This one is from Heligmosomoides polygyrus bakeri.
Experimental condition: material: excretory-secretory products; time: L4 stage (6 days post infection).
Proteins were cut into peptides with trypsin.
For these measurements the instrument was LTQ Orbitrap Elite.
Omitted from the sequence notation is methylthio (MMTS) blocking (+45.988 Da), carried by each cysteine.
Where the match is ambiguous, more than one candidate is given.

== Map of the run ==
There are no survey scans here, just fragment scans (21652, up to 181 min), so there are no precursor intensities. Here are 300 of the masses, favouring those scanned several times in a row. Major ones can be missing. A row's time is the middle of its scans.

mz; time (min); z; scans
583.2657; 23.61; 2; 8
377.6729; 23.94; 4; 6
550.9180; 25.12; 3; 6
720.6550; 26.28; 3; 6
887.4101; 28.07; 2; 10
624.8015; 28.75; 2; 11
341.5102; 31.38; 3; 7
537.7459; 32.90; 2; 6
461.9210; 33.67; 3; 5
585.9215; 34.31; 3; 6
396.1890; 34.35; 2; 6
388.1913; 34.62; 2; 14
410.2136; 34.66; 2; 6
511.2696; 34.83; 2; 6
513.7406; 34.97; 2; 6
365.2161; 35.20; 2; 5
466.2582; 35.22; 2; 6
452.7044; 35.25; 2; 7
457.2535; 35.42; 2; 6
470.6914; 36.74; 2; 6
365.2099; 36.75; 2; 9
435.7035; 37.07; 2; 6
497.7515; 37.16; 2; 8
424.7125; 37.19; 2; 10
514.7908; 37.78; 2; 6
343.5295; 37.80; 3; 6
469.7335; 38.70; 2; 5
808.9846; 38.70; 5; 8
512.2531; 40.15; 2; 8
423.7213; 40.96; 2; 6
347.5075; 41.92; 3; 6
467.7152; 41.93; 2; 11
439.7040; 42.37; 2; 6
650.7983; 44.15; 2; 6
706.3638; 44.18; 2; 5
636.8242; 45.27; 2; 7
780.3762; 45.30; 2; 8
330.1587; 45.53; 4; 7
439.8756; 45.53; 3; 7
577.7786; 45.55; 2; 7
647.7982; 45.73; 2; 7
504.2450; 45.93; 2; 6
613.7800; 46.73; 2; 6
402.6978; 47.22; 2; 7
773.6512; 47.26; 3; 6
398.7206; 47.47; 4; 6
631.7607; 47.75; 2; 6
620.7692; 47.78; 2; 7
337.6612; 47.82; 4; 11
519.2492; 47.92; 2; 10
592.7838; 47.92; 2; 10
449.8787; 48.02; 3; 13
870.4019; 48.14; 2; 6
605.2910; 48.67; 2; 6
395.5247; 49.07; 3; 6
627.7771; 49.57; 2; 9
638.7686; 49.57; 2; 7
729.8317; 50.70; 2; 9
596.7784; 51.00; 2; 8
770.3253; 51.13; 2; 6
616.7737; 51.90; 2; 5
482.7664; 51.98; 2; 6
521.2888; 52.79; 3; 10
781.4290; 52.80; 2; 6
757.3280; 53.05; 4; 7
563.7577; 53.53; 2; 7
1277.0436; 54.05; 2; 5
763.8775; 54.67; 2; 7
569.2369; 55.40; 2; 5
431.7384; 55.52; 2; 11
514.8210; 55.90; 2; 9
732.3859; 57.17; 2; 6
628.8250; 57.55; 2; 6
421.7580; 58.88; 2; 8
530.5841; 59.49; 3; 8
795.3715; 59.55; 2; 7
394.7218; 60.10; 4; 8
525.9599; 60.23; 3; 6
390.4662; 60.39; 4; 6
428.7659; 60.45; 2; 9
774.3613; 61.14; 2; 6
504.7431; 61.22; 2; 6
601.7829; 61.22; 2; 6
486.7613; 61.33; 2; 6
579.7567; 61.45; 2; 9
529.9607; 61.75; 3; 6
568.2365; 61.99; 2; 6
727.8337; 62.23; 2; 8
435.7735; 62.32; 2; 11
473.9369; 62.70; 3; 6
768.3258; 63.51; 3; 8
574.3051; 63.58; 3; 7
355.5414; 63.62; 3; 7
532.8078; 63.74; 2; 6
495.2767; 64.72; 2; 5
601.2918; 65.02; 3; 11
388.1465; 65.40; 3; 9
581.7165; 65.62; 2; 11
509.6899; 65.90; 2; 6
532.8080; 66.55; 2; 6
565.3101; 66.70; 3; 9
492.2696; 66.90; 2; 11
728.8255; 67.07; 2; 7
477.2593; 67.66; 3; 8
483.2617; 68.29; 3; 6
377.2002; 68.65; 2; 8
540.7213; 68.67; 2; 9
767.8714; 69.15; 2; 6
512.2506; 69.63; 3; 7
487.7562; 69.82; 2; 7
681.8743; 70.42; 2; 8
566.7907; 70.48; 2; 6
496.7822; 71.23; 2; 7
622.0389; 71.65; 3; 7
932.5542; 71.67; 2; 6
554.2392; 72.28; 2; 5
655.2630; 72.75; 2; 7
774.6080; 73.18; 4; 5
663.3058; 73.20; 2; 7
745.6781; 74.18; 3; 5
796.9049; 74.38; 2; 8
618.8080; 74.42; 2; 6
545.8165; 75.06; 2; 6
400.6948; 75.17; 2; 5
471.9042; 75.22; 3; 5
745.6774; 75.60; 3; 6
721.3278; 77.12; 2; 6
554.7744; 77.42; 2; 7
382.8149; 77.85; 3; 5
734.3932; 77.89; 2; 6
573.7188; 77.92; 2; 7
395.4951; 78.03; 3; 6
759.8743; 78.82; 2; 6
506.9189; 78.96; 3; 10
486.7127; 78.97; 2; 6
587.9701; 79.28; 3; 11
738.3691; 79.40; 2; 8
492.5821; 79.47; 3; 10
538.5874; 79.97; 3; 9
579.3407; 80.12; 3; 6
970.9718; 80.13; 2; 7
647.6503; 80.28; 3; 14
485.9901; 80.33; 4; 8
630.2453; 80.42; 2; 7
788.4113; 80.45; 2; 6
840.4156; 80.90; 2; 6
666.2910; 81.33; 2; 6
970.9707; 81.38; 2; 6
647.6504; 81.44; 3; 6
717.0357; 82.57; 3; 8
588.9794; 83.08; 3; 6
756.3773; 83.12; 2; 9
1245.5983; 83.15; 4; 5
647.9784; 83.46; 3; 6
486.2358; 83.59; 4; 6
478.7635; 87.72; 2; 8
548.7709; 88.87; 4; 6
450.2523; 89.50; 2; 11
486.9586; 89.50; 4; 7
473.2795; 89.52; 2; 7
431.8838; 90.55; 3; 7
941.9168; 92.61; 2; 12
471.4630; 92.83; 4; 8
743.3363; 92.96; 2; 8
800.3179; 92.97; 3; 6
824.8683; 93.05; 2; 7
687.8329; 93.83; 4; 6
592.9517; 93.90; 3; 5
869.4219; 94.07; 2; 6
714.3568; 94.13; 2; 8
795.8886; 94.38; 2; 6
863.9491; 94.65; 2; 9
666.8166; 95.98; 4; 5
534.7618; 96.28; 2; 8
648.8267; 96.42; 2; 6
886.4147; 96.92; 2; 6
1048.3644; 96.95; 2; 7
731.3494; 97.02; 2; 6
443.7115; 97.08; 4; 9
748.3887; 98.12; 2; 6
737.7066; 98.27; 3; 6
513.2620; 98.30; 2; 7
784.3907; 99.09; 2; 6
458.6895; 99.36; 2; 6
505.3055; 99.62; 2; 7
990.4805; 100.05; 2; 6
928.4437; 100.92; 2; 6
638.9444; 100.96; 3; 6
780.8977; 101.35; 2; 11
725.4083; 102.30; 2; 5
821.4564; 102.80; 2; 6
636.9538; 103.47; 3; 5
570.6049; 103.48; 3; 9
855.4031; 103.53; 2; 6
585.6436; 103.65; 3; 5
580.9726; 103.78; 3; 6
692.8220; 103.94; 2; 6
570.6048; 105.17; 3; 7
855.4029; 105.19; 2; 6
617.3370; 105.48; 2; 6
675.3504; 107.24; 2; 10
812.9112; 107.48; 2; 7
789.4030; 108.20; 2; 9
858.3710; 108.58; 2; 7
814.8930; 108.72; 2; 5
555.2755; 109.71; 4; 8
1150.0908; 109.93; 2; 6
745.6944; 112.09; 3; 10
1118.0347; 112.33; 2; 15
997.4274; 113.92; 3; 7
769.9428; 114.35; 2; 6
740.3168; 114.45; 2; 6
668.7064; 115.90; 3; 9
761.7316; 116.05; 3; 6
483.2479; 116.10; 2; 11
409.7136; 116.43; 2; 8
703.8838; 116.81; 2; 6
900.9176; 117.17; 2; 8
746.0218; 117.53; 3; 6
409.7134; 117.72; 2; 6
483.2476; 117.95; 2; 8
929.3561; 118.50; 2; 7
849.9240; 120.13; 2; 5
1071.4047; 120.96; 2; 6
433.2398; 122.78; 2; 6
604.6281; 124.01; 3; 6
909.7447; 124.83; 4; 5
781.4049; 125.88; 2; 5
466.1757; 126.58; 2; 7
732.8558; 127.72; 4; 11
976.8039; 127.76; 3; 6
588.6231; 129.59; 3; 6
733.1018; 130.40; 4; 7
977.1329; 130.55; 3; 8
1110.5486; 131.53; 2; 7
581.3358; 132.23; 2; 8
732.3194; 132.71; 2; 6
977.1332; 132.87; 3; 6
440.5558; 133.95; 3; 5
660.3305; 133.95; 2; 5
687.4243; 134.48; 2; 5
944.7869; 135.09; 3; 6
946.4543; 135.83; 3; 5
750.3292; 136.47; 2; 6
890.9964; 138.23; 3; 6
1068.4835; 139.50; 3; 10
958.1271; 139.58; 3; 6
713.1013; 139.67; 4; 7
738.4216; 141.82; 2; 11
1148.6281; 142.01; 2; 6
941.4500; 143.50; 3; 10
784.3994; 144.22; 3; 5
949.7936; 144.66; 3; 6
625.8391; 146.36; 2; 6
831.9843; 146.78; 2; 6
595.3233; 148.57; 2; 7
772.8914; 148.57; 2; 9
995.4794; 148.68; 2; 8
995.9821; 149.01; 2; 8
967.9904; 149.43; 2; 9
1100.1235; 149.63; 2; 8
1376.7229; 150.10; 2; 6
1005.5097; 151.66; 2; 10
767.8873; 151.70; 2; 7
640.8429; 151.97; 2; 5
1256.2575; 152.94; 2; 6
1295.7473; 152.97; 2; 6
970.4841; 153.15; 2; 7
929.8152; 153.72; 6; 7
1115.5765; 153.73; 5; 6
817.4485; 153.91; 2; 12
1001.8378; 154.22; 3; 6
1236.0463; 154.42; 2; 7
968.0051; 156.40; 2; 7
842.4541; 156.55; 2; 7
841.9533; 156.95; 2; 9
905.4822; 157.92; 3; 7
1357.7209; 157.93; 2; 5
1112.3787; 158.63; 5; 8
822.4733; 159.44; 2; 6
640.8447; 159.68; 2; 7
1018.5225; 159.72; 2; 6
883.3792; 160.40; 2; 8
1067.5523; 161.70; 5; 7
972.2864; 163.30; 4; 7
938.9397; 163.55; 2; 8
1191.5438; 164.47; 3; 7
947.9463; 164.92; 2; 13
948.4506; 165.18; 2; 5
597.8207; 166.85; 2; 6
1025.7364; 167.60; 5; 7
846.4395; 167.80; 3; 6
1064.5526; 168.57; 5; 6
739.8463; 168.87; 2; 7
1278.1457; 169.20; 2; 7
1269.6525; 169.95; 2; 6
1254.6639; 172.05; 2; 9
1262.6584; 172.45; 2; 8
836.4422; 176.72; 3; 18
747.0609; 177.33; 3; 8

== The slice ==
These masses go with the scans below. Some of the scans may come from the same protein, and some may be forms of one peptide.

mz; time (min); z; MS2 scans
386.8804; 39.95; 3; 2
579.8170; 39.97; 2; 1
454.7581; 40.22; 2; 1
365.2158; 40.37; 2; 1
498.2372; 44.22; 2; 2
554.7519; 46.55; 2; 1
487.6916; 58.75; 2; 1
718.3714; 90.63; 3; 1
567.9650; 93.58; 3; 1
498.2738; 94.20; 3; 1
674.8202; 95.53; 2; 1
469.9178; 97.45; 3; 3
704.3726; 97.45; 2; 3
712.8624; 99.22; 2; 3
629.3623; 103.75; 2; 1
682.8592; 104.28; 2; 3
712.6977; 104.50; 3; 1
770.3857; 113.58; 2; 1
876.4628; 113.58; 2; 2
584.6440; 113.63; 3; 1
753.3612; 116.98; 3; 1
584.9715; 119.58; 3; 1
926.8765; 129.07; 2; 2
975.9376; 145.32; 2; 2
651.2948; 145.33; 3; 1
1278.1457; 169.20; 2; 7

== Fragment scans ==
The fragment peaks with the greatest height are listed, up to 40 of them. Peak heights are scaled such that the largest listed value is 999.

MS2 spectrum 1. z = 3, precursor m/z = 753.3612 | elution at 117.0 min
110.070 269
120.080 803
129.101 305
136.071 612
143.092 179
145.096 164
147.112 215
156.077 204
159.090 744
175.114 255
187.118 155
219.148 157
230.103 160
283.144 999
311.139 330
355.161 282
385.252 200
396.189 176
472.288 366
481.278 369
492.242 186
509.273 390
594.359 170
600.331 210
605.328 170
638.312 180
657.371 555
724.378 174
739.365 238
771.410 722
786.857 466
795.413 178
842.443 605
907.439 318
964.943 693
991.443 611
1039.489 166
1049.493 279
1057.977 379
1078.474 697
Putative peptide: none found

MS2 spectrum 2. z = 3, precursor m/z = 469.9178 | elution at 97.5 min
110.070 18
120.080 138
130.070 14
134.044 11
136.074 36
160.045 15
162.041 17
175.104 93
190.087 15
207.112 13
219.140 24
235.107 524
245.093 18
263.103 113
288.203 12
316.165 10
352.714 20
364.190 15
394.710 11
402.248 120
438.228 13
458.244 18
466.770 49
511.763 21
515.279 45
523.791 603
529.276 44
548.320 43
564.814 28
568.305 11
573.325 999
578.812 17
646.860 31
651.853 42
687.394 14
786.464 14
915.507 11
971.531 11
Putative peptide: DFVNEVRPYLR
Conf.: very strong, 99%
Alternative assignments: none
Source protein: glutathione transferase (HPBE_LOCUS10559, A0A183FRS1)
Assignments: 288.203: y2, 548.320: y4, 352.714: y5++, 402.248: y6++, 466.770: y7++, 523.791: y8++, 573.325: y9++, 646.860: y10++, 263.103: b2, 687.394: y5-NH3, 786.464: y6-NH3, 915.507: y7-NH3, 515.279: y8-NH3++, 564.814: y9-NH3++, 245.093: b2-H2O, 235.107: a2, 120.080: imm F, 136.074: imm Y

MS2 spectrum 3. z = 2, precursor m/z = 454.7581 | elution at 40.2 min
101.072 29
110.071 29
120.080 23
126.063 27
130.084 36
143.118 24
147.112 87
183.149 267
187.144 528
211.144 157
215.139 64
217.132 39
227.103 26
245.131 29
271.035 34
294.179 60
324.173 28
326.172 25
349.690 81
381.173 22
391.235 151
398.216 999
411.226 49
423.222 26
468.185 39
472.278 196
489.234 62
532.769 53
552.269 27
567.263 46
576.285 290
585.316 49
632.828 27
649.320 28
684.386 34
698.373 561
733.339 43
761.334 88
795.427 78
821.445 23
Putative peptide: LPPEPVEK
Conf.: strong, 90%
Alternative assignments: none
Source protein: Secreted protein (HPBE_LOCUS4418, A0A183FDQ7)
Assignments: 147.112: y1, 472.278: y4, 698.373: y6, 349.690: y6++, 795.427: y7, 398.216: y7++, 211.144: b2, 183.149: a2, 227.103: internal-PE, 326.172: internal-EPV, 423.222: internal-PEPV, 552.269: internal-PEPVE, 649.320: internal-PPEPVE

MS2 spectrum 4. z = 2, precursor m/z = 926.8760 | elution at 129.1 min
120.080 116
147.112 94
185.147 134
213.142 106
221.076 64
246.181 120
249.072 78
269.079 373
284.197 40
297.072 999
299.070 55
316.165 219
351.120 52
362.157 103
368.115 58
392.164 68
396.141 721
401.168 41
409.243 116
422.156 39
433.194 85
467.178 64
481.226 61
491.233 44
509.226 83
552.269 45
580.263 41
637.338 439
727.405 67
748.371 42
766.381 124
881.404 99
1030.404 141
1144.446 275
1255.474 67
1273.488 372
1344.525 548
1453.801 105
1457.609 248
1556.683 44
Putative peptide: FCVLAENCDEPMYVK
Conf.: very strong, 99%
Alternative assignments: none
Source protein: 40S ribosomal protein S12 (HPBE_LOCUS12726, A0A183FWC6)
Assignments: 147.112: y1, 246.181: y2, 409.243: y3, 637.338: y5, 766.381: y6, 881.404: y7, 1030.404: y8, 1144.446: y9, 1273.488: y10, 1344.525: y11, 1457.609: y12, 1556.683: y13, 297.072: b2, 396.141: b3, 509.226: b4, 580.263: b5, 748.371: y6-H2O, 1255.474: y10-H2O, 269.079: a2, 552.269: a5, 221.076: internal-CV-CO, 249.072: internal-CV, 284.197: internal-VLA, 362.157: internal-CVL, 392.164: internal-PMY, 433.194: internal-CVLA, 491.233: internal-PMYV, 120.080: imm F

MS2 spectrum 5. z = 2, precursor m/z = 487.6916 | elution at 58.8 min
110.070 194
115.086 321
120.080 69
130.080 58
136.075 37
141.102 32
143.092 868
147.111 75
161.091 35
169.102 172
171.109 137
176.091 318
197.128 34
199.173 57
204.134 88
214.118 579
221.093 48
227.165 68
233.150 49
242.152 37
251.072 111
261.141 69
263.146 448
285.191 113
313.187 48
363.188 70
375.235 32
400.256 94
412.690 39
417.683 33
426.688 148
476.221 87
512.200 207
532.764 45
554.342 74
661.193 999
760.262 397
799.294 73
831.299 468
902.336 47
Putative peptide: AAAVCCSTR isolated at M+1
Conf.: very strong, 99%
Alternative assignments: none
Source protein: Secreted protein (HPBE_LOCUS4418, A0A183FDQ7)
Assignments: 512.200: y4, 661.193: y5, 760.262: y6, 831.299: y7, 902.336: y8, 214.118: b3, 313.187: b4, 115.086: a2, 285.191: a4, 242.152: internal-AAV

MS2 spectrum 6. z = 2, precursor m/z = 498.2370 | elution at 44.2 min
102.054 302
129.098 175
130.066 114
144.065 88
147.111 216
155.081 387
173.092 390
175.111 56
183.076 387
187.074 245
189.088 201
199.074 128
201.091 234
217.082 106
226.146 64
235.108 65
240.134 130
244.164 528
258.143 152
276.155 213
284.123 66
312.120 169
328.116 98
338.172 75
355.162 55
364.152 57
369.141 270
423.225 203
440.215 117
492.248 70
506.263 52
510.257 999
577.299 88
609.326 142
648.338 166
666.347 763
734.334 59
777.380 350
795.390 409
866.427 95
Putative peptide: EAEGVSFEK
Conf.: very strong, 99%
Alternative assignments: none
Source protein: SCP domain-containing protein (HPBE_LOCUS11765, A0A183FUB7)
Assignments: 147.111: y1, 276.155: y2, 423.225: y3, 510.257: y4, 609.326: y5, 666.347: y6, 795.390: y7, 866.427: y8, 201.091: b2, 258.143: y2-H2O, 492.248: y4-H2O, 648.338: y6-H2O, 777.380: y7-H2O, 183.076: b2-H2O, 312.120: b3-H2O, 369.141: b4-H2O, 102.054: a1, 173.092: a2, 187.074: internal-EG, 235.108: internal-SF, 364.152: internal-SFE

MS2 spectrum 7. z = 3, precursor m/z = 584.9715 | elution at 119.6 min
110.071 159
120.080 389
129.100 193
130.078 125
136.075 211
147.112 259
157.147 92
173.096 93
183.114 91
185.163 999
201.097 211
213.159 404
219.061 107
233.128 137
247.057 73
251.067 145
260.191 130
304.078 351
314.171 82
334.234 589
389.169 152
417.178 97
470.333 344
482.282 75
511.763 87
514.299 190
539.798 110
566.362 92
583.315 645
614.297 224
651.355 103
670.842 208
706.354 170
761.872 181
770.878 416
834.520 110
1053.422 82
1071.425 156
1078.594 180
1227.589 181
Putative peptide: LVEALCN[+0.9840]EHNIPLIK
Conf.: very strong, 98%
Alternative assignments: none
Source protein: 40S ribosomal protein S12 (HPBE_LOCUS12726, A0A183FWC6)
Assignments: 147.112: y1, 470.333: y4, 834.520: y7, 482.282: y8++, 1078.594: y9, 539.798: y9++, 1227.589: y10, 614.297: y10++, 670.842: y11++, 706.354: y12++, 770.878: y13++, 213.159: b2, 761.872: y13-H2O++, 185.163: a2, 314.171: internal-EAL, 110.071: imm H

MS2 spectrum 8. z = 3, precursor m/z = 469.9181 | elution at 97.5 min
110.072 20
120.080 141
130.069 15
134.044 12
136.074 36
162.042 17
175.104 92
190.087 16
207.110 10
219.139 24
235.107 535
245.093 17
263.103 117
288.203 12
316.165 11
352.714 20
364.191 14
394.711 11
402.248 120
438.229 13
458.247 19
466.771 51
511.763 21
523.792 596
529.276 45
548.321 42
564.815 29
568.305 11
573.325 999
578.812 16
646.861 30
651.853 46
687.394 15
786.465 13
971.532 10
The same precursor as scan 2 and at about the same time. The peaks in common include scan 2's y2, y4, y5++, y6++, y7++, y8++, y9++ and y10++.
Putative peptide: DFVNEVRPYLR
Conf.: very strong, 99%
Alternative assignments: none
Source protein: glutathione transferase (HPBE_LOCUS10559, A0A183FRS1)
Assignments: 288.203: y2, 548.321: y4, 352.714: y5++, 402.248: y6++, 466.771: y7++, 523.792: y8++, 573.325: y9++, 646.861: y10++, 263.103: b2, 687.394: y5-NH3, 786.465: y6-NH3, 564.815: y9-NH3++, 245.093: b2-H2O, 235.107: a2, 120.080: imm F, 136.074: imm Y

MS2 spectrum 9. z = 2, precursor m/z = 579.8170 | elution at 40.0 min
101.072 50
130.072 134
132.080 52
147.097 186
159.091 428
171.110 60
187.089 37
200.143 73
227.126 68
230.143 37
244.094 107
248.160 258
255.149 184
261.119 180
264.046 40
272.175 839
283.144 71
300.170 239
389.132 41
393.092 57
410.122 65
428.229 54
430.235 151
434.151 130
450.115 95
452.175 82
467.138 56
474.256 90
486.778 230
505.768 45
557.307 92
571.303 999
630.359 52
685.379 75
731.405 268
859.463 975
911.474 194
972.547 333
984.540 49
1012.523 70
Putative peptide: WLQTRPETK
Conf.: very strong, 99%
Alternative assignments: none
Source protein: glutathione transferase (HPBE_LOCUS10559, A0A183FRS1)
Assignments: 248.160: y2, 474.256: y4, 630.359: y5, 731.405: y6, 859.463: y7, 430.235: y7++, 972.547: y8, 486.778: y8++, 300.170: b2, 428.229: b3, 685.379: b5, 911.474: b7, 1012.523: b8, 272.175: a2, 571.303: parent-NH3++, 101.072: imm Q, 159.091: imm W

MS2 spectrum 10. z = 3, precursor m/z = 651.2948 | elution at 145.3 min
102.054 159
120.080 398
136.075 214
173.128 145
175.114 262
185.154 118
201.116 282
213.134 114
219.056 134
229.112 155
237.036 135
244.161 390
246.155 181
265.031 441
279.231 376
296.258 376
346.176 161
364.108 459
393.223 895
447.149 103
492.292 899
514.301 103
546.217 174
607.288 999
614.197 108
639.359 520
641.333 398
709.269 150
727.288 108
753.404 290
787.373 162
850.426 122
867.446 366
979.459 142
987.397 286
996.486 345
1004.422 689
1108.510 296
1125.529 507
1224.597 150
Putative peptide: CDVYSLVEENNFVFAR isolated at M+1
Conf.: very strong, 99%
Alternative assignments: none
Source protein: Secreted protein (HPBE_LOCUS4418, A0A183FDQ7)
Assignments: 246.155: y2, 393.223: y3, 492.292: y4, 639.359: y5, 753.404: y6, 867.446: y7, 996.486: y8, 1125.529: y9, 1224.597: y10, 265.031: b2, 614.197: b5, 850.426: y7-NH3, 979.459: y8-NH3, 1108.510: y9-NH3, 709.269: b6-H2O, 237.036: a2, 102.054: imm E, 120.080: imm F, 136.075: imm Y

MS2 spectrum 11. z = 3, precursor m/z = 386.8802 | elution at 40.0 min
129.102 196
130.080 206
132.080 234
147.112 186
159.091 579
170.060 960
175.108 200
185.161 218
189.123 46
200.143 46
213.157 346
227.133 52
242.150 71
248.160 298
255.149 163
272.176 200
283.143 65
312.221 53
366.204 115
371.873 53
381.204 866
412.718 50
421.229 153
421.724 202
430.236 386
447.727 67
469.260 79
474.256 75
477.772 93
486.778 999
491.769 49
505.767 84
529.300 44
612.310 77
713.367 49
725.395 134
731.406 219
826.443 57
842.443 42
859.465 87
The same neutral mass as scan 9, at another charge and at about the same time. Shared peaks include that scan's y2, y4, y6, y7, y7++ and y8++.
Putative peptide: WLQTRPETK
Conf.: very strong, 99%
Alternative assignments: none
Source protein: glutathione transferase (HPBE_LOCUS10559, A0A183FRS1)
Assignments: 147.112: y1, 248.160: y2, 474.256: y4, 731.406: y6, 366.204: y6++, 859.465: y7, 430.236: y7++, 486.778: y8++, 129.102: y1-H2O, 842.443: y7-NH3, 421.229: y7-H2O++, 421.724: y7-NH3++, 477.772: y8-H2O++, 447.727: b7-NH3++, 272.176: a2, 381.204: parent-NH3+++, 242.150: internal-LQ, 159.091: imm W

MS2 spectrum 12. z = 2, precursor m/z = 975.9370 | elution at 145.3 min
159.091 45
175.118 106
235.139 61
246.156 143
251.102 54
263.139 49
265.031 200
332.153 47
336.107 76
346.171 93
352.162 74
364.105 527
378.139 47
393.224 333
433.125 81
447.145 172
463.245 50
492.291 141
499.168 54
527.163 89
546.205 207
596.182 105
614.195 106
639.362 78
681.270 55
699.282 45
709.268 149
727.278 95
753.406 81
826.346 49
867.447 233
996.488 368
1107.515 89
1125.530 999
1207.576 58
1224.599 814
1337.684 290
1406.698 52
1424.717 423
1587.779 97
Putative peptide: CDVYSLVEENNFVFAR
Conf.: very strong, 99%
Alternative assignments: none
Source protein: Secreted protein (HPBE_LOCUS4418, A0A183FDQ7)
Assignments: 175.118: y1, 246.156: y2, 393.224: y3, 492.291: y4, 639.362: y5, 753.406: y6, 867.447: y7, 996.488: y8, 1125.530: y9, 1224.599: y10, 1337.684: y11, 1424.717: y12, 1587.779: y13, 265.031: b2, 527.163: b4, 614.195: b5, 727.278: b6, 826.346: b7, 1107.515: y9-H2O, 1207.576: y10-NH3, 1406.698: y12-H2O, 596.182: b5-H2O, 709.268: b6-H2O, 336.107: a3, 499.168: a4, 699.282: a6, 251.102: internal-YS, 263.139: internal-VY

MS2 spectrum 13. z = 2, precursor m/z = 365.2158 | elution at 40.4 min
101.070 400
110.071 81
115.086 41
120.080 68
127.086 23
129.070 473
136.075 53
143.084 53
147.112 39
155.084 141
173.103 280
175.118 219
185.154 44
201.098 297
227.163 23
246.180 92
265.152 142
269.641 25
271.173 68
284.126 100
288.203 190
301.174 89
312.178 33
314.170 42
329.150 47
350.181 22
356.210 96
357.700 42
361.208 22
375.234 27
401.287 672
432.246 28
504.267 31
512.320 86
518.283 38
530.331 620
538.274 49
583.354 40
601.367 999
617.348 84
Putative peptide: GAAEIIR
Conf.: very strong, 99%
Alternative assignments: none
Source protein: glutathione transferase (HPBE_LOCUS10559, A0A183FRS1)
Assignments: 175.118: y1, 288.203: y2, 401.287: y3, 530.331: y4, 601.367: y5, 271.173: y2-NH3, 512.320: y4-H2O, 583.354: y5-H2O, 101.070: a2, 356.210: parent-H2O++, 314.170: internal-AEI

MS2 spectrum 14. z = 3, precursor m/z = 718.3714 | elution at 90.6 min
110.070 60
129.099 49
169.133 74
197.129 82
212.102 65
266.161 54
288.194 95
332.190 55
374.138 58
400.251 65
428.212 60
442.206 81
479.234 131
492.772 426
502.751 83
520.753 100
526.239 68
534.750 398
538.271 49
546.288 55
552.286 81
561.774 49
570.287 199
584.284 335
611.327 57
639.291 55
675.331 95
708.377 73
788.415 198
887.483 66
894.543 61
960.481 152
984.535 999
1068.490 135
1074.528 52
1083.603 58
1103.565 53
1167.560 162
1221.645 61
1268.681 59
Putative peptide: HKPEM[+15.9949]PFGQVPVLEVDGQK isolated at M+2
Conf.: moderate, 70%
Alternative assignments: HKP[+15.9949]EMPFGQVPVLEVDGQK isolated at M+2 - very weak, 30%
The peaks do not settle the modification site.
Source protein: glutathione transferase (HPBE_LOCUS10559, A0A183FRS1)
Assignments for the leading candidate: 332.190: y3, 546.288: y5, 675.331: y6, 788.415: y7, 887.483: y8, 984.535: y9, 492.772: y9++, 1083.603: y10, 1268.681: y12, 708.377: y13++, 266.161: b2, 639.291: b5, 442.206: b7++, 1068.490: b9, 534.750: b9++, 1167.560: b10, 584.284: b10++, 526.239: b9-NH3++, 1103.565: b10-CH4SO, 169.133: internal-VP-CO, 197.129: internal-VP, 374.138: internal-PEM[+15.9949], 110.070: imm H

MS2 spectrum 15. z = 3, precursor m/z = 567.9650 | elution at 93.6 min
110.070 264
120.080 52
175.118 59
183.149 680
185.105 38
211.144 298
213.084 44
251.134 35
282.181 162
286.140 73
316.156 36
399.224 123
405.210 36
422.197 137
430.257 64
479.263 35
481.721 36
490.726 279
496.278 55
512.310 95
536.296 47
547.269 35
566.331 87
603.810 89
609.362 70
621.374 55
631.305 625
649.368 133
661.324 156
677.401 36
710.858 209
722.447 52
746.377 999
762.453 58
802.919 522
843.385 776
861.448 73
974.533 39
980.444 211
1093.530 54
Putative peptide: PLAVDLLHPDPETER
Conf.: very strong, 99%
Alternative assignments: none
Source protein: 40S ribosomal protein S27 (HPBE_LOCUS25552, A0A183GS83)
Assignments: 175.118: y1, 405.210: y3, 631.305: y5, 316.156: y5++, 843.385: y7, 422.197: y7++, 980.444: y8, 490.726: y8++, 1093.530: y9, 547.269: y9++, 603.810: y10++, 661.324: y11++, 710.858: y12++, 746.377: y13++, 802.919: y14++, 211.144: b2, 282.181: b3, 496.278: b5, 609.362: b6, 722.447: b7, 430.257: b8++, 536.296: b10++, 481.721: y8-H2O++, 183.149: a2, 286.140: internal-AVD, 399.224: internal-LAVD, 479.263: internal-DLLH, 110.070: imm H

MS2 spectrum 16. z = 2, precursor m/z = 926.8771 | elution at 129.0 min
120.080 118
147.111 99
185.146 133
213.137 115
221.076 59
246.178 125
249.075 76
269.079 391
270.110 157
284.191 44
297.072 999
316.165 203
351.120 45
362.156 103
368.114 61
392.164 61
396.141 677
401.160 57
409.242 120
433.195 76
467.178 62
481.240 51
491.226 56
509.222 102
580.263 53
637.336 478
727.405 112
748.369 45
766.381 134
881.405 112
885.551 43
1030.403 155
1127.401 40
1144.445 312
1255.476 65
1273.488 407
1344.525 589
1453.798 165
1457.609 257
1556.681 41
The same precursor as scan 4 and at about the same time. Shared peaks include that scan's y6, y7, y8, y9, y10, y11, y12 and y13.
Putative peptide: FCVLAENCDEPMYVK
Conf.: very strong, 99%
Alternative assignments: none
Source protein: 40S ribosomal protein S12 (HPBE_LOCUS12726, A0A183FWC6)
Assignments: 147.111: y1, 246.178: y2, 409.242: y3, 637.336: y5, 766.381: y6, 881.405: y7, 1030.403: y8, 1144.445: y9, 1273.488: y10, 1344.525: y11, 1457.609: y12, 1556.681: y13, 297.072: b2, 396.141: b3, 509.222: b4, 580.263: b5, 748.369: y6-H2O, 1255.476: y10-H2O, 269.079: a2, 362.156: internal-CVL, 392.164: internal-PMY, 433.195: internal-CVLA, 120.080: imm F

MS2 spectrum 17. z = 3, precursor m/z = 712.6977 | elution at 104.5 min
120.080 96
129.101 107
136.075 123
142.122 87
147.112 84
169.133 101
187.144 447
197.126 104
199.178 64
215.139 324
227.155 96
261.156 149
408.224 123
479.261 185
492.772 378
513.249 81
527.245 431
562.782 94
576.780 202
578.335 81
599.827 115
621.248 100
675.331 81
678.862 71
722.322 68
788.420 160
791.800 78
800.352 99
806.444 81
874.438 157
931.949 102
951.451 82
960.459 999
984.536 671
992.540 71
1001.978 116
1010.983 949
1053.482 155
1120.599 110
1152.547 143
Putative peptide: HKPEMPFGQ[+0.9840]VPVLEVDGQK
Conf.: moderate, 80%
Alternative assignments: none of these - very weak, 20%
Source protein: glutathione transferase (HPBE_LOCUS10559, A0A183FRS1), if the peptide is right
Assignments: 147.112: y1, 675.331: y6, 788.420: y7, 984.536: y9, 492.772: y9++, 1053.482: b9, 527.245: b9++, 1152.547: b10, 576.780: b10++, 129.101: y1-H2O, 120.080: imm F

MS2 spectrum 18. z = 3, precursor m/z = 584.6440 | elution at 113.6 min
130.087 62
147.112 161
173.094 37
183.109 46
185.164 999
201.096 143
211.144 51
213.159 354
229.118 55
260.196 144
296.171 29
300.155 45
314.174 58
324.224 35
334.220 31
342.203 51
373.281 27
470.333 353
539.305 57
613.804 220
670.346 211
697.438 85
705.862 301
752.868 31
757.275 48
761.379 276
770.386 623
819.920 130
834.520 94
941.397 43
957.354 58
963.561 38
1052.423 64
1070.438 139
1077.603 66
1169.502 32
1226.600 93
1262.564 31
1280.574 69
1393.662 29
Compared with scan 7, the neutral mass is about 0.98 Da lighter. Shared peaks include that scan's b2, y1, y4 and y7. Moved by the same mass, divided by the ion's charge: that scan's y9 to 1077.603, y9++ to 539.305, y10 to 1226.600, y10++ to 613.804, y11++ to 670.346.
Putative peptide: LVEALCNEHNIPLIK
Conf.: very strong, 99%
Alternative assignments: none
Source protein: 40S ribosomal protein S12 (HPBE_LOCUS12726, A0A183FWC6)
Assignments: 147.112: y1, 260.196: y2, 373.281: y3, 470.333: y4, 834.520: y7, 963.561: y8, 1077.603: y9, 539.305: y9++, 1226.600: y10, 613.804: y10++, 670.346: y11++, 705.862: y12++, 770.386: y13++, 819.920: y14++, 213.159: b2, 342.203: b3, 1169.502: b10, 130.087: y1-NH3, 761.379: y13-H2O++, 185.164: a2, 211.144: internal-IP, 229.118: internal-VE, 300.155: internal-VEA

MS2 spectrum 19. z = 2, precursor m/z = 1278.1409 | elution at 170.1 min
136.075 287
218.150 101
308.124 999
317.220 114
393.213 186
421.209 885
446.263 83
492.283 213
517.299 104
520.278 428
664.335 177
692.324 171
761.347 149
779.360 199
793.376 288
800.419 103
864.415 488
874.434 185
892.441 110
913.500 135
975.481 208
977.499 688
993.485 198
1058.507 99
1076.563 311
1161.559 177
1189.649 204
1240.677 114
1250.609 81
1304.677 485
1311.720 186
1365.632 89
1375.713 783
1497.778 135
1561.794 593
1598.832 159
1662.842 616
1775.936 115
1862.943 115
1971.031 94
Putative peptide: SGYLVGDSLTWADLVLAEM[+15.9949]AEVAK isolated at M+1
Conf.: very strong, 99%
Alternative assignments: none
Source protein: glutathione transferase (HPBE_LOCUS10559, A0A183FRS1)
Assignments: 218.150: y2, 317.220: y3, 446.263: y4, 517.299: y5, 664.335: y6, 793.376: y7, 864.415: y8, 977.499: y9, 1076.563: y10, 1189.649: y11, 1304.677: y12, 1375.713: y13, 1561.794: y14, 1662.842: y15, 1775.936: y16, 1862.943: y17, 308.124: b3, 421.209: b4, 520.278: b5, 692.324: b7, 779.360: b8, 892.441: b9, 993.485: b10, 1250.609: b12, 1365.632: b13, 800.419: y8-CH4SO, 913.500: y9-CH4SO, 1240.677: y12-CH4SO, 1311.720: y13-CH4SO, 761.347: b8-H2O, 874.434: b9-H2O, 975.481: b10-H2O, 1161.559: b11-H2O, 393.213: a4, 492.283: a5, 136.075: imm Y

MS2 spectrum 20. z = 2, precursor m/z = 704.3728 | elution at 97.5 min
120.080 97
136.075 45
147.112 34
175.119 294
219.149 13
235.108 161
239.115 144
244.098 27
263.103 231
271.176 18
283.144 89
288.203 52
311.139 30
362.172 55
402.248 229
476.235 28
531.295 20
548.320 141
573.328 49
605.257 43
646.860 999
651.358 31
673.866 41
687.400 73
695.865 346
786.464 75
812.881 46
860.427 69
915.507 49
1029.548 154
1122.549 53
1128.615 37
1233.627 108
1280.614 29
The same neutral mass as scan 2, in a different charge state and at about the same time. The peaks in common include scan 2's b2, y2, y4, y6++, y9++ and y10++.
Putative peptide: DFVNEVRPYLR
Conf.: very strong, 99%
Alternative assignments: none
Source protein: glutathione transferase (HPBE_LOCUS10559, A0A183FRS1)
Assignments: 175.119: y1, 288.203: y2, 548.320: y4, 402.248: y6++, 573.328: y9++, 646.860: y10++, 263.103: b2, 362.172: b3, 605.257: b5, 860.427: b7, 1233.627: b10, 271.176: y2-NH3, 531.295: y4-NH3, 687.400: y5-NH3, 786.464: y6-NH3, 915.507: y7-NH3, 1029.548: y8-NH3, 1128.615: y9-NH3, 235.108: a2, 695.865: parent-NH3++, 120.080: imm F, 136.075: imm Y

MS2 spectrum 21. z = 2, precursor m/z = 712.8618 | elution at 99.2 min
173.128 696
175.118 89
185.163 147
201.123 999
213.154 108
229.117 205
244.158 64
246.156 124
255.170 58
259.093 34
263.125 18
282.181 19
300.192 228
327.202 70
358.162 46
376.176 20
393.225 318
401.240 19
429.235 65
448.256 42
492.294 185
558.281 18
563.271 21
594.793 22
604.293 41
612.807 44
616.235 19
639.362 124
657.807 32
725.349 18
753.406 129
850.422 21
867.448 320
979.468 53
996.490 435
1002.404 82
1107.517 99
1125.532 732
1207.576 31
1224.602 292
Compared with scan 12, this peptide measures about 526.15 Da lighter. The peaks in common include that scan's y3, y4, y5, y6, y7, y8, y9 and y10. Shifted by that mass: that scan's b6 to 201.123 (b2 here), b7 to 300.192 (b3 here).
Putative peptide: SLVEENNFVFAR
Conf.: very strong, 99%
Alternative assignments: none
Source protein: Secreted protein (HPBE_LOCUS4418, A0A183FDQ7)
Assignments: 175.118: y1, 246.156: y2, 393.225: y3, 492.294: y4, 639.362: y5, 753.406: y6, 867.448: y7, 996.490: y8, 1125.532: y9, 563.271: y9++, 1224.602: y10, 612.807: y10++, 201.123: b2, 300.192: b3, 429.235: b4, 558.281: b5, 850.422: y7-NH3, 979.468: y8-NH3, 1107.517: y9-H2O, 1207.576: y10-NH3, 604.293: y10-NH3++, 282.181: b3-H2O, 173.128: a2, 401.240: a4, 229.117: internal-VE, 259.093: internal-EE, 358.162: internal-VEE

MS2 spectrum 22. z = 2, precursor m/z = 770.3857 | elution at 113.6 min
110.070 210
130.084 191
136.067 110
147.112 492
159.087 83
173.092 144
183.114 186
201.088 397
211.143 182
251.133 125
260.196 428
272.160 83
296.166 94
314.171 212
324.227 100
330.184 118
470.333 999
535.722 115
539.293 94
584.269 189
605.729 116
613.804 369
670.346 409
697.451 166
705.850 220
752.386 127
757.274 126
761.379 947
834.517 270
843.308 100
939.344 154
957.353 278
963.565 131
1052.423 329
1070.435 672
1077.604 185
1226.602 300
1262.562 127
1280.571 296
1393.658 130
Against scan 18, the neutral mass is about 212.15 Da lighter. The peaks in common include scan 18's y2, y4, y7, y8, y9, y10, y10++ and y11++. Shifted by that mass: that scan's b10 to 957.353 (b8 here).
Putative peptide: EALCNEHNIPLIK
Conf.: very strong, 99%
Alternative assignments: none
Source protein: 40S ribosomal protein S12 (HPBE_LOCUS12726, A0A183FWC6)
Assignments: 147.112: y1, 260.196: y2, 470.333: y4, 834.517: y7, 963.565: y8, 1077.604: y9, 1226.602: y10, 613.804: y10++, 670.346: y11++, 201.088: b2, 314.171: b3, 843.308: b7, 957.353: b8, 1070.435: b9, 535.722: b9++, 1280.571: b11, 1393.658: b12, 130.084: y1-NH3, 939.344: b8-H2O, 1052.423: b9-H2O, 1262.562: b11-H2O, 173.092: a2, 761.379: parent-H2O++, 211.143: internal-IP, 324.227: internal-IPL, 110.070: imm H

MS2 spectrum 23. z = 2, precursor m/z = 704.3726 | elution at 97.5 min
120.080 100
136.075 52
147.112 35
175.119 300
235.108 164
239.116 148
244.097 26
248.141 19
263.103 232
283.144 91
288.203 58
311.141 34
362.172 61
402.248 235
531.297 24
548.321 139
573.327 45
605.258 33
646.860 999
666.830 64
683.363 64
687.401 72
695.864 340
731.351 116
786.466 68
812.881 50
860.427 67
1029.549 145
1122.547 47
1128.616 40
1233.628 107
The same precursor as scan 20 and at about the same time. Shared peaks include scan 20's b7, b10, y1, y2, y4, y6++, y9++ and y10++.
Putative peptide: DFVNEVRPYLR
Conf.: very strong, 99%
Alternative assignments: none
Source protein: glutathione transferase (HPBE_LOCUS10559, A0A183FRS1)
Assignments: 175.119: y1, 288.203: y2, 548.321: y4, 402.248: y6++, 573.327: y9++, 646.860: y10++, 263.103: b2, 362.172: b3, 605.258: b5, 860.427: b7, 1233.628: b10, 531.297: y4-NH3, 687.401: y5-NH3, 786.466: y6-NH3, 1029.549: y8-NH3, 1128.616: y9-NH3, 235.108: a2, 695.864: parent-NH3++, 120.080: imm F, 136.075: imm Y

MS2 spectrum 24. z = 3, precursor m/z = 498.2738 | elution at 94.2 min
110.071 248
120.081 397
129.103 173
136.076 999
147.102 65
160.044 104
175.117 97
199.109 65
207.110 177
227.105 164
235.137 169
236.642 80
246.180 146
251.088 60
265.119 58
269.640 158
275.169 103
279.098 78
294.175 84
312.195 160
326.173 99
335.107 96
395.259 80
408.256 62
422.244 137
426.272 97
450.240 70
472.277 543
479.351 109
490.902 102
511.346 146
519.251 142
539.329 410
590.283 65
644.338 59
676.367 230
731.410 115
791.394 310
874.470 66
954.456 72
Putative peptide: KVPTLYDGFPEVK
Conf.: very strong, 99%
Alternative assignments: none
Source protein: glutathione transferase (HPBE_LOCUS10559, A0A183FRS1)
Assignments: 246.180: y2, 472.277: y4, 236.642: y4++, 676.367: y6, 791.394: y7, 954.456: y8, 426.272: b4, 874.470: b8, 129.103: y1-H2O, 199.109: internal-PT, 279.098: internal-YD, 326.173: internal-PEV, 590.283: internal-PTLYD, 120.081: imm F, 136.076: imm Y

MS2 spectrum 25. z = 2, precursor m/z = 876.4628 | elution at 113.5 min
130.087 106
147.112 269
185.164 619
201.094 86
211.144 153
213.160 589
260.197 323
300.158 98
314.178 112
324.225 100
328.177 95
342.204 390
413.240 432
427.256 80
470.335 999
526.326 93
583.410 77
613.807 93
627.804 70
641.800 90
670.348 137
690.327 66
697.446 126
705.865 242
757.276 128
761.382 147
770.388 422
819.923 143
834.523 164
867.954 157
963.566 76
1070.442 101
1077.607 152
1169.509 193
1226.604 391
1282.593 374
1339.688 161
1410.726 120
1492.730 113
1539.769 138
The same neutral mass as scan 18, in a different charge state and at about the same time. Recurring here: that scan's y8, y9, y10, y10++, y11++, y12++, y13++ and y14++.
Putative peptide: LVEALCNEHNIPLIK
Conf.: very strong, 99%
Alternative assignments: none
Source protein: 40S ribosomal protein S12 (HPBE_LOCUS12726, A0A183FWC6)
Assignments: 147.112: y1, 260.197: y2, 470.335: y4, 834.523: y7, 963.566: y8, 1077.607: y9, 1226.604: y10, 613.807: y10++, 1339.688: y11, 670.348: y11++, 1410.726: y12, 705.865: y12++, 1539.769: y13, 770.388: y13++, 819.923: y14++, 213.160: b2, 342.204: b3, 413.240: b4, 526.326: b5, 1169.509: b10, 1282.593: b11, 641.800: b11++, 690.327: b12++, 1492.730: b13, 130.087: y1-NH3, 761.382: y13-H2O++, 185.164: a2, 867.954: parent-NH3++, 211.144: internal-IP, 300.158: internal-VEA

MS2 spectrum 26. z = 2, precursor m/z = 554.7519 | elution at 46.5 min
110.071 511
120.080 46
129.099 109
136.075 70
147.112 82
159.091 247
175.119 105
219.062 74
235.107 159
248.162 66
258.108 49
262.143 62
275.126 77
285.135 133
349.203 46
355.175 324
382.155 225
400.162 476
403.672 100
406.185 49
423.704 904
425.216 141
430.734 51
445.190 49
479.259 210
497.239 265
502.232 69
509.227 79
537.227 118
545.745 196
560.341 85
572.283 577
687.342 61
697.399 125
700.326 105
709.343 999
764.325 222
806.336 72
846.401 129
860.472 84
Putative peptide: DFHHFYSR
Conf.: very strong, 99%
Alternative assignments: none
Source protein: SCP domain-containing protein (HPBE_LOCUS11765, A0A183FUB7)
Assignments: 175.119: y1, 425.216: y3, 572.283: y4, 709.343: y5, 355.175: y5++, 846.401: y6, 423.704: y6++, 497.239: y7++, 400.162: b3, 382.155: b3-H2O, 235.107: a2, 545.745: parent-H2O++, 275.126: internal-HH, 285.135: internal-FH, 110.071: imm H, 120.080: imm F, 136.075: imm Y

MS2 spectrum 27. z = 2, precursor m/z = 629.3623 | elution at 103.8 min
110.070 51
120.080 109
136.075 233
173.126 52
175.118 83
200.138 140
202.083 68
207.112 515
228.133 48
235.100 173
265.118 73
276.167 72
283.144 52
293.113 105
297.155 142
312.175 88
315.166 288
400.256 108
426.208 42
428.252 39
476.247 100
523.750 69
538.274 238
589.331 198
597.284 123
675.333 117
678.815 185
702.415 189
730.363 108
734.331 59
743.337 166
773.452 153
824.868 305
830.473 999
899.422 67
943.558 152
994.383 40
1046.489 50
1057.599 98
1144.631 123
Putative peptide: ISNIGAILAETR
Conf.: very strong, 99%
Alternative assignments: none
Source protein: Laminin subunit beta-1 (HPBE_LOCUS22543, A0A3P8DH08)
Assignments: 175.118: y1, 276.167: y2, 476.247: y4, 589.331: y5, 702.415: y6, 773.452: y7, 830.473: y8, 943.558: y9, 1057.599: y10, 1144.631: y11, 315.166: b3, 428.252: b4, 297.155: b3-H2O, 400.256: a4, 200.138: internal-NI-CO, 202.083: internal-SN, 228.133: internal-NI

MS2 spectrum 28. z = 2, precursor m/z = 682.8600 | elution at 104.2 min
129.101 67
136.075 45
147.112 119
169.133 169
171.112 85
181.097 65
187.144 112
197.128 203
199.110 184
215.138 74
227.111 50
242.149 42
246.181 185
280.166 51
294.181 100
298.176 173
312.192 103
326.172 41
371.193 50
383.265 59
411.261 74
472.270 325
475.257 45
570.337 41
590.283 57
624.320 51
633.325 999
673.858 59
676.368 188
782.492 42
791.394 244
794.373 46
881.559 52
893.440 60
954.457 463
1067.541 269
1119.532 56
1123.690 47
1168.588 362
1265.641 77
Relative to scan 24, the neutral mass is about 128.09 Da lighter. The peaks in common include scan 24's y2, y6, y7 and y8. Moved by the same mass: scan 24's b4 to 298.176 (b3 here).
Putative peptide: VPTLYDGFPEVK
Conf.: very strong, 99%
Alternative assignments: none
Source protein: glutathione transferase (HPBE_LOCUS10559, A0A183FRS1)
Assignments: 147.112: y1, 246.181: y2, 676.368: y6, 791.394: y7, 954.457: y8, 1067.541: y9, 1168.588: y10, 1265.641: y11, 633.325: y11++, 197.128: b2, 298.176: b3, 411.261: b4, 893.440: b8, 1119.532: b10, 129.101: y1-H2O, 624.320: y11-H2O++, 280.166: b3-H2O, 169.133: a2, 383.265: a4, 673.858: parent-H2O++, 171.112: internal-PT-CO, 181.097: internal-PT-H2O, 187.144: internal-TL-CO, 199.110: internal-PT, 215.138: internal-TL, 294.181: internal-PTL-H2O, 312.192: internal-PTL, 326.172: internal-PEV, 475.257: internal-PTLY, 590.283: internal-PTLYD, 136.075: imm Y

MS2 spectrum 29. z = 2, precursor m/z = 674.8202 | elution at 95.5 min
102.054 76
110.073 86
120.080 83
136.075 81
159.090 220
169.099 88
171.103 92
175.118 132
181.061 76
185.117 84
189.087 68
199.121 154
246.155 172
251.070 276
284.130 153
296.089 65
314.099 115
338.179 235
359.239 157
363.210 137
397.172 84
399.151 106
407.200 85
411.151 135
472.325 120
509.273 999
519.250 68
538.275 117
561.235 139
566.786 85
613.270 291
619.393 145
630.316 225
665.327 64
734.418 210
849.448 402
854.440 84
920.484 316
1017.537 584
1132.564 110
Putative peptide: ESDPADDFLIAR
Conf.: very strong, 99%
Alternative assignments: none
Source protein: Laminin subunit beta-1 (HPBE_LOCUS22543, A0A3P8DH08)
Assignments: 175.118: y1, 246.155: y2, 359.239: y3, 472.325: y4, 619.393: y5, 734.418: y6, 849.448: y7, 920.484: y8, 1017.537: y9, 509.273: y9++, 1132.564: y10, 566.786: y10++, 314.099: b3-H2O, 411.151: b4-H2O, 102.054: a1, 189.087: a2, 169.099: internal-PA, 399.151: internal-DPAD, 120.080: imm F

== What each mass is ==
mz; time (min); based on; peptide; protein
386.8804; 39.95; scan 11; WLQTRPETK; glutathione transferase (A0A183FRS1)
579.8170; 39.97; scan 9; WLQTRPETK; glutathione transferase (A0A183FRS1)
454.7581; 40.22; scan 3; LPPEPVEK; Secreted protein (A0A183FDQ7)
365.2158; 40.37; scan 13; GAAEIIR; glutathione transferase (A0A183FRS1)
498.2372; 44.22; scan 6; EAEGVSFEK; SCP domain-containing protein (A0A183FUB7)
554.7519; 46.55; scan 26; DFHHFYSR; SCP domain-containing protein (A0A183FUB7)
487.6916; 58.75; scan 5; AAAVCCSTR isolated at M+1; Secreted protein (A0A183FDQ7)
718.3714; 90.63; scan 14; HKPEM[+15.9949]PFGQVPVLEVDGQK isolated at M+2 (site uncertain); glutathione transferase (A0A183FRS1)
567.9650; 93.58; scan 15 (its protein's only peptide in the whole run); PLAVDLLHPDPETER; 40S ribosomal protein S27 (A0A183GS83) (rests on one peptide)
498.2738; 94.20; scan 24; KVPTLYDGFPEVK; glutathione transferase (A0A183FRS1)
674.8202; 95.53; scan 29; ESDPADDFLIAR; Laminin subunit beta-1 (A0A3P8DH08)
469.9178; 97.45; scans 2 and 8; DFVNEVRPYLR; glutathione transferase (A0A183FRS1)
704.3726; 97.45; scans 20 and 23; DFVNEVRPYLR; glutathione transferase (A0A183FRS1)
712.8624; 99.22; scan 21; SLVEENNFVFAR; Secreted protein (A0A183FDQ7)
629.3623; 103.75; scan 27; ISNIGAILAETR; Laminin subunit beta-1 (A0A3P8DH08)
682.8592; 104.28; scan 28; VPTLYDGFPEVK; glutathione transferase (A0A183FRS1)
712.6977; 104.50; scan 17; HKPEMPFGQ[+0.9840]VPVLEVDGQK (uncertain); glutathione transferase (A0A183FRS1), if the peptide is right
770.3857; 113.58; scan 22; EALCNEHNIPLIK; 40S ribosomal protein S12 (A0A183FWC6)
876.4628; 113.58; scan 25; LVEALCNEHNIPLIK; 40S ribosomal protein S12 (A0A183FWC6)
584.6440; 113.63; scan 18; LVEALCNEHNIPLIK; 40S ribosomal protein S12 (A0A183FWC6)
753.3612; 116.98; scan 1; unlabelled; -
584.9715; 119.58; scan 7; LVEALCN[+0.9840]EHNIPLIK; 40S ribosomal protein S12 (A0A183FWC6)
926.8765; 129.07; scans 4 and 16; FCVLAENCDEPMYVK; 40S ribosomal protein S12 (A0A183FWC6)
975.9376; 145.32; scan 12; CDVYSLVEENNFVFAR; Secreted protein (A0A183FDQ7)
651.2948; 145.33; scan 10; CDVYSLVEENNFVFAR isolated at M+1; Secreted protein (A0A183FDQ7)
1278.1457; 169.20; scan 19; SGYLVGDSLTWADLVLAEM[+15.9949]AEVAK isolated at M+1; glutathione transferase (A0A183FRS1)

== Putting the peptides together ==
- Scans 2, 8, 9, 11, 13, 14, 19, 20, 23, 24 and 28: 7 peptides of glutathione transferase (HPBE_LOCUS10559, A0A183FRS1). These scans cover residues 13-19, 42-60, 97-107, 145-181 and 196-204 of its 205 residues. Scan 17 may belong here too.
- Scans 3, 5, 10, 12 and 21: 4 peptides of Secreted protein (HPBE_LOCUS4418, A0A183FDQ7). These scans cover residues 21-36 and 52-68 of its 90 residues.
- Scans 4, 7, 16, 18, 22 and 25: 3 peptides of 40S ribosomal protein S12 (HPBE_LOCUS12726, A0A183FWC6). These scans cover residues 57-86 of its 140 residues.
- Scans 6 and 26: 2 peptides of SCP domain-containing protein (HPBE_LOCUS11765, A0A183FUB7). These scans cover residues 24-32 and 40-47 of its 145 residues.
- Scans 27 and 29: 2 peptides of Laminin subunit beta-1 (HPBE_LOCUS22543, A0A3P8DH08). These scans cover residues 586-597 and 1487-1498 of its 1674 residues.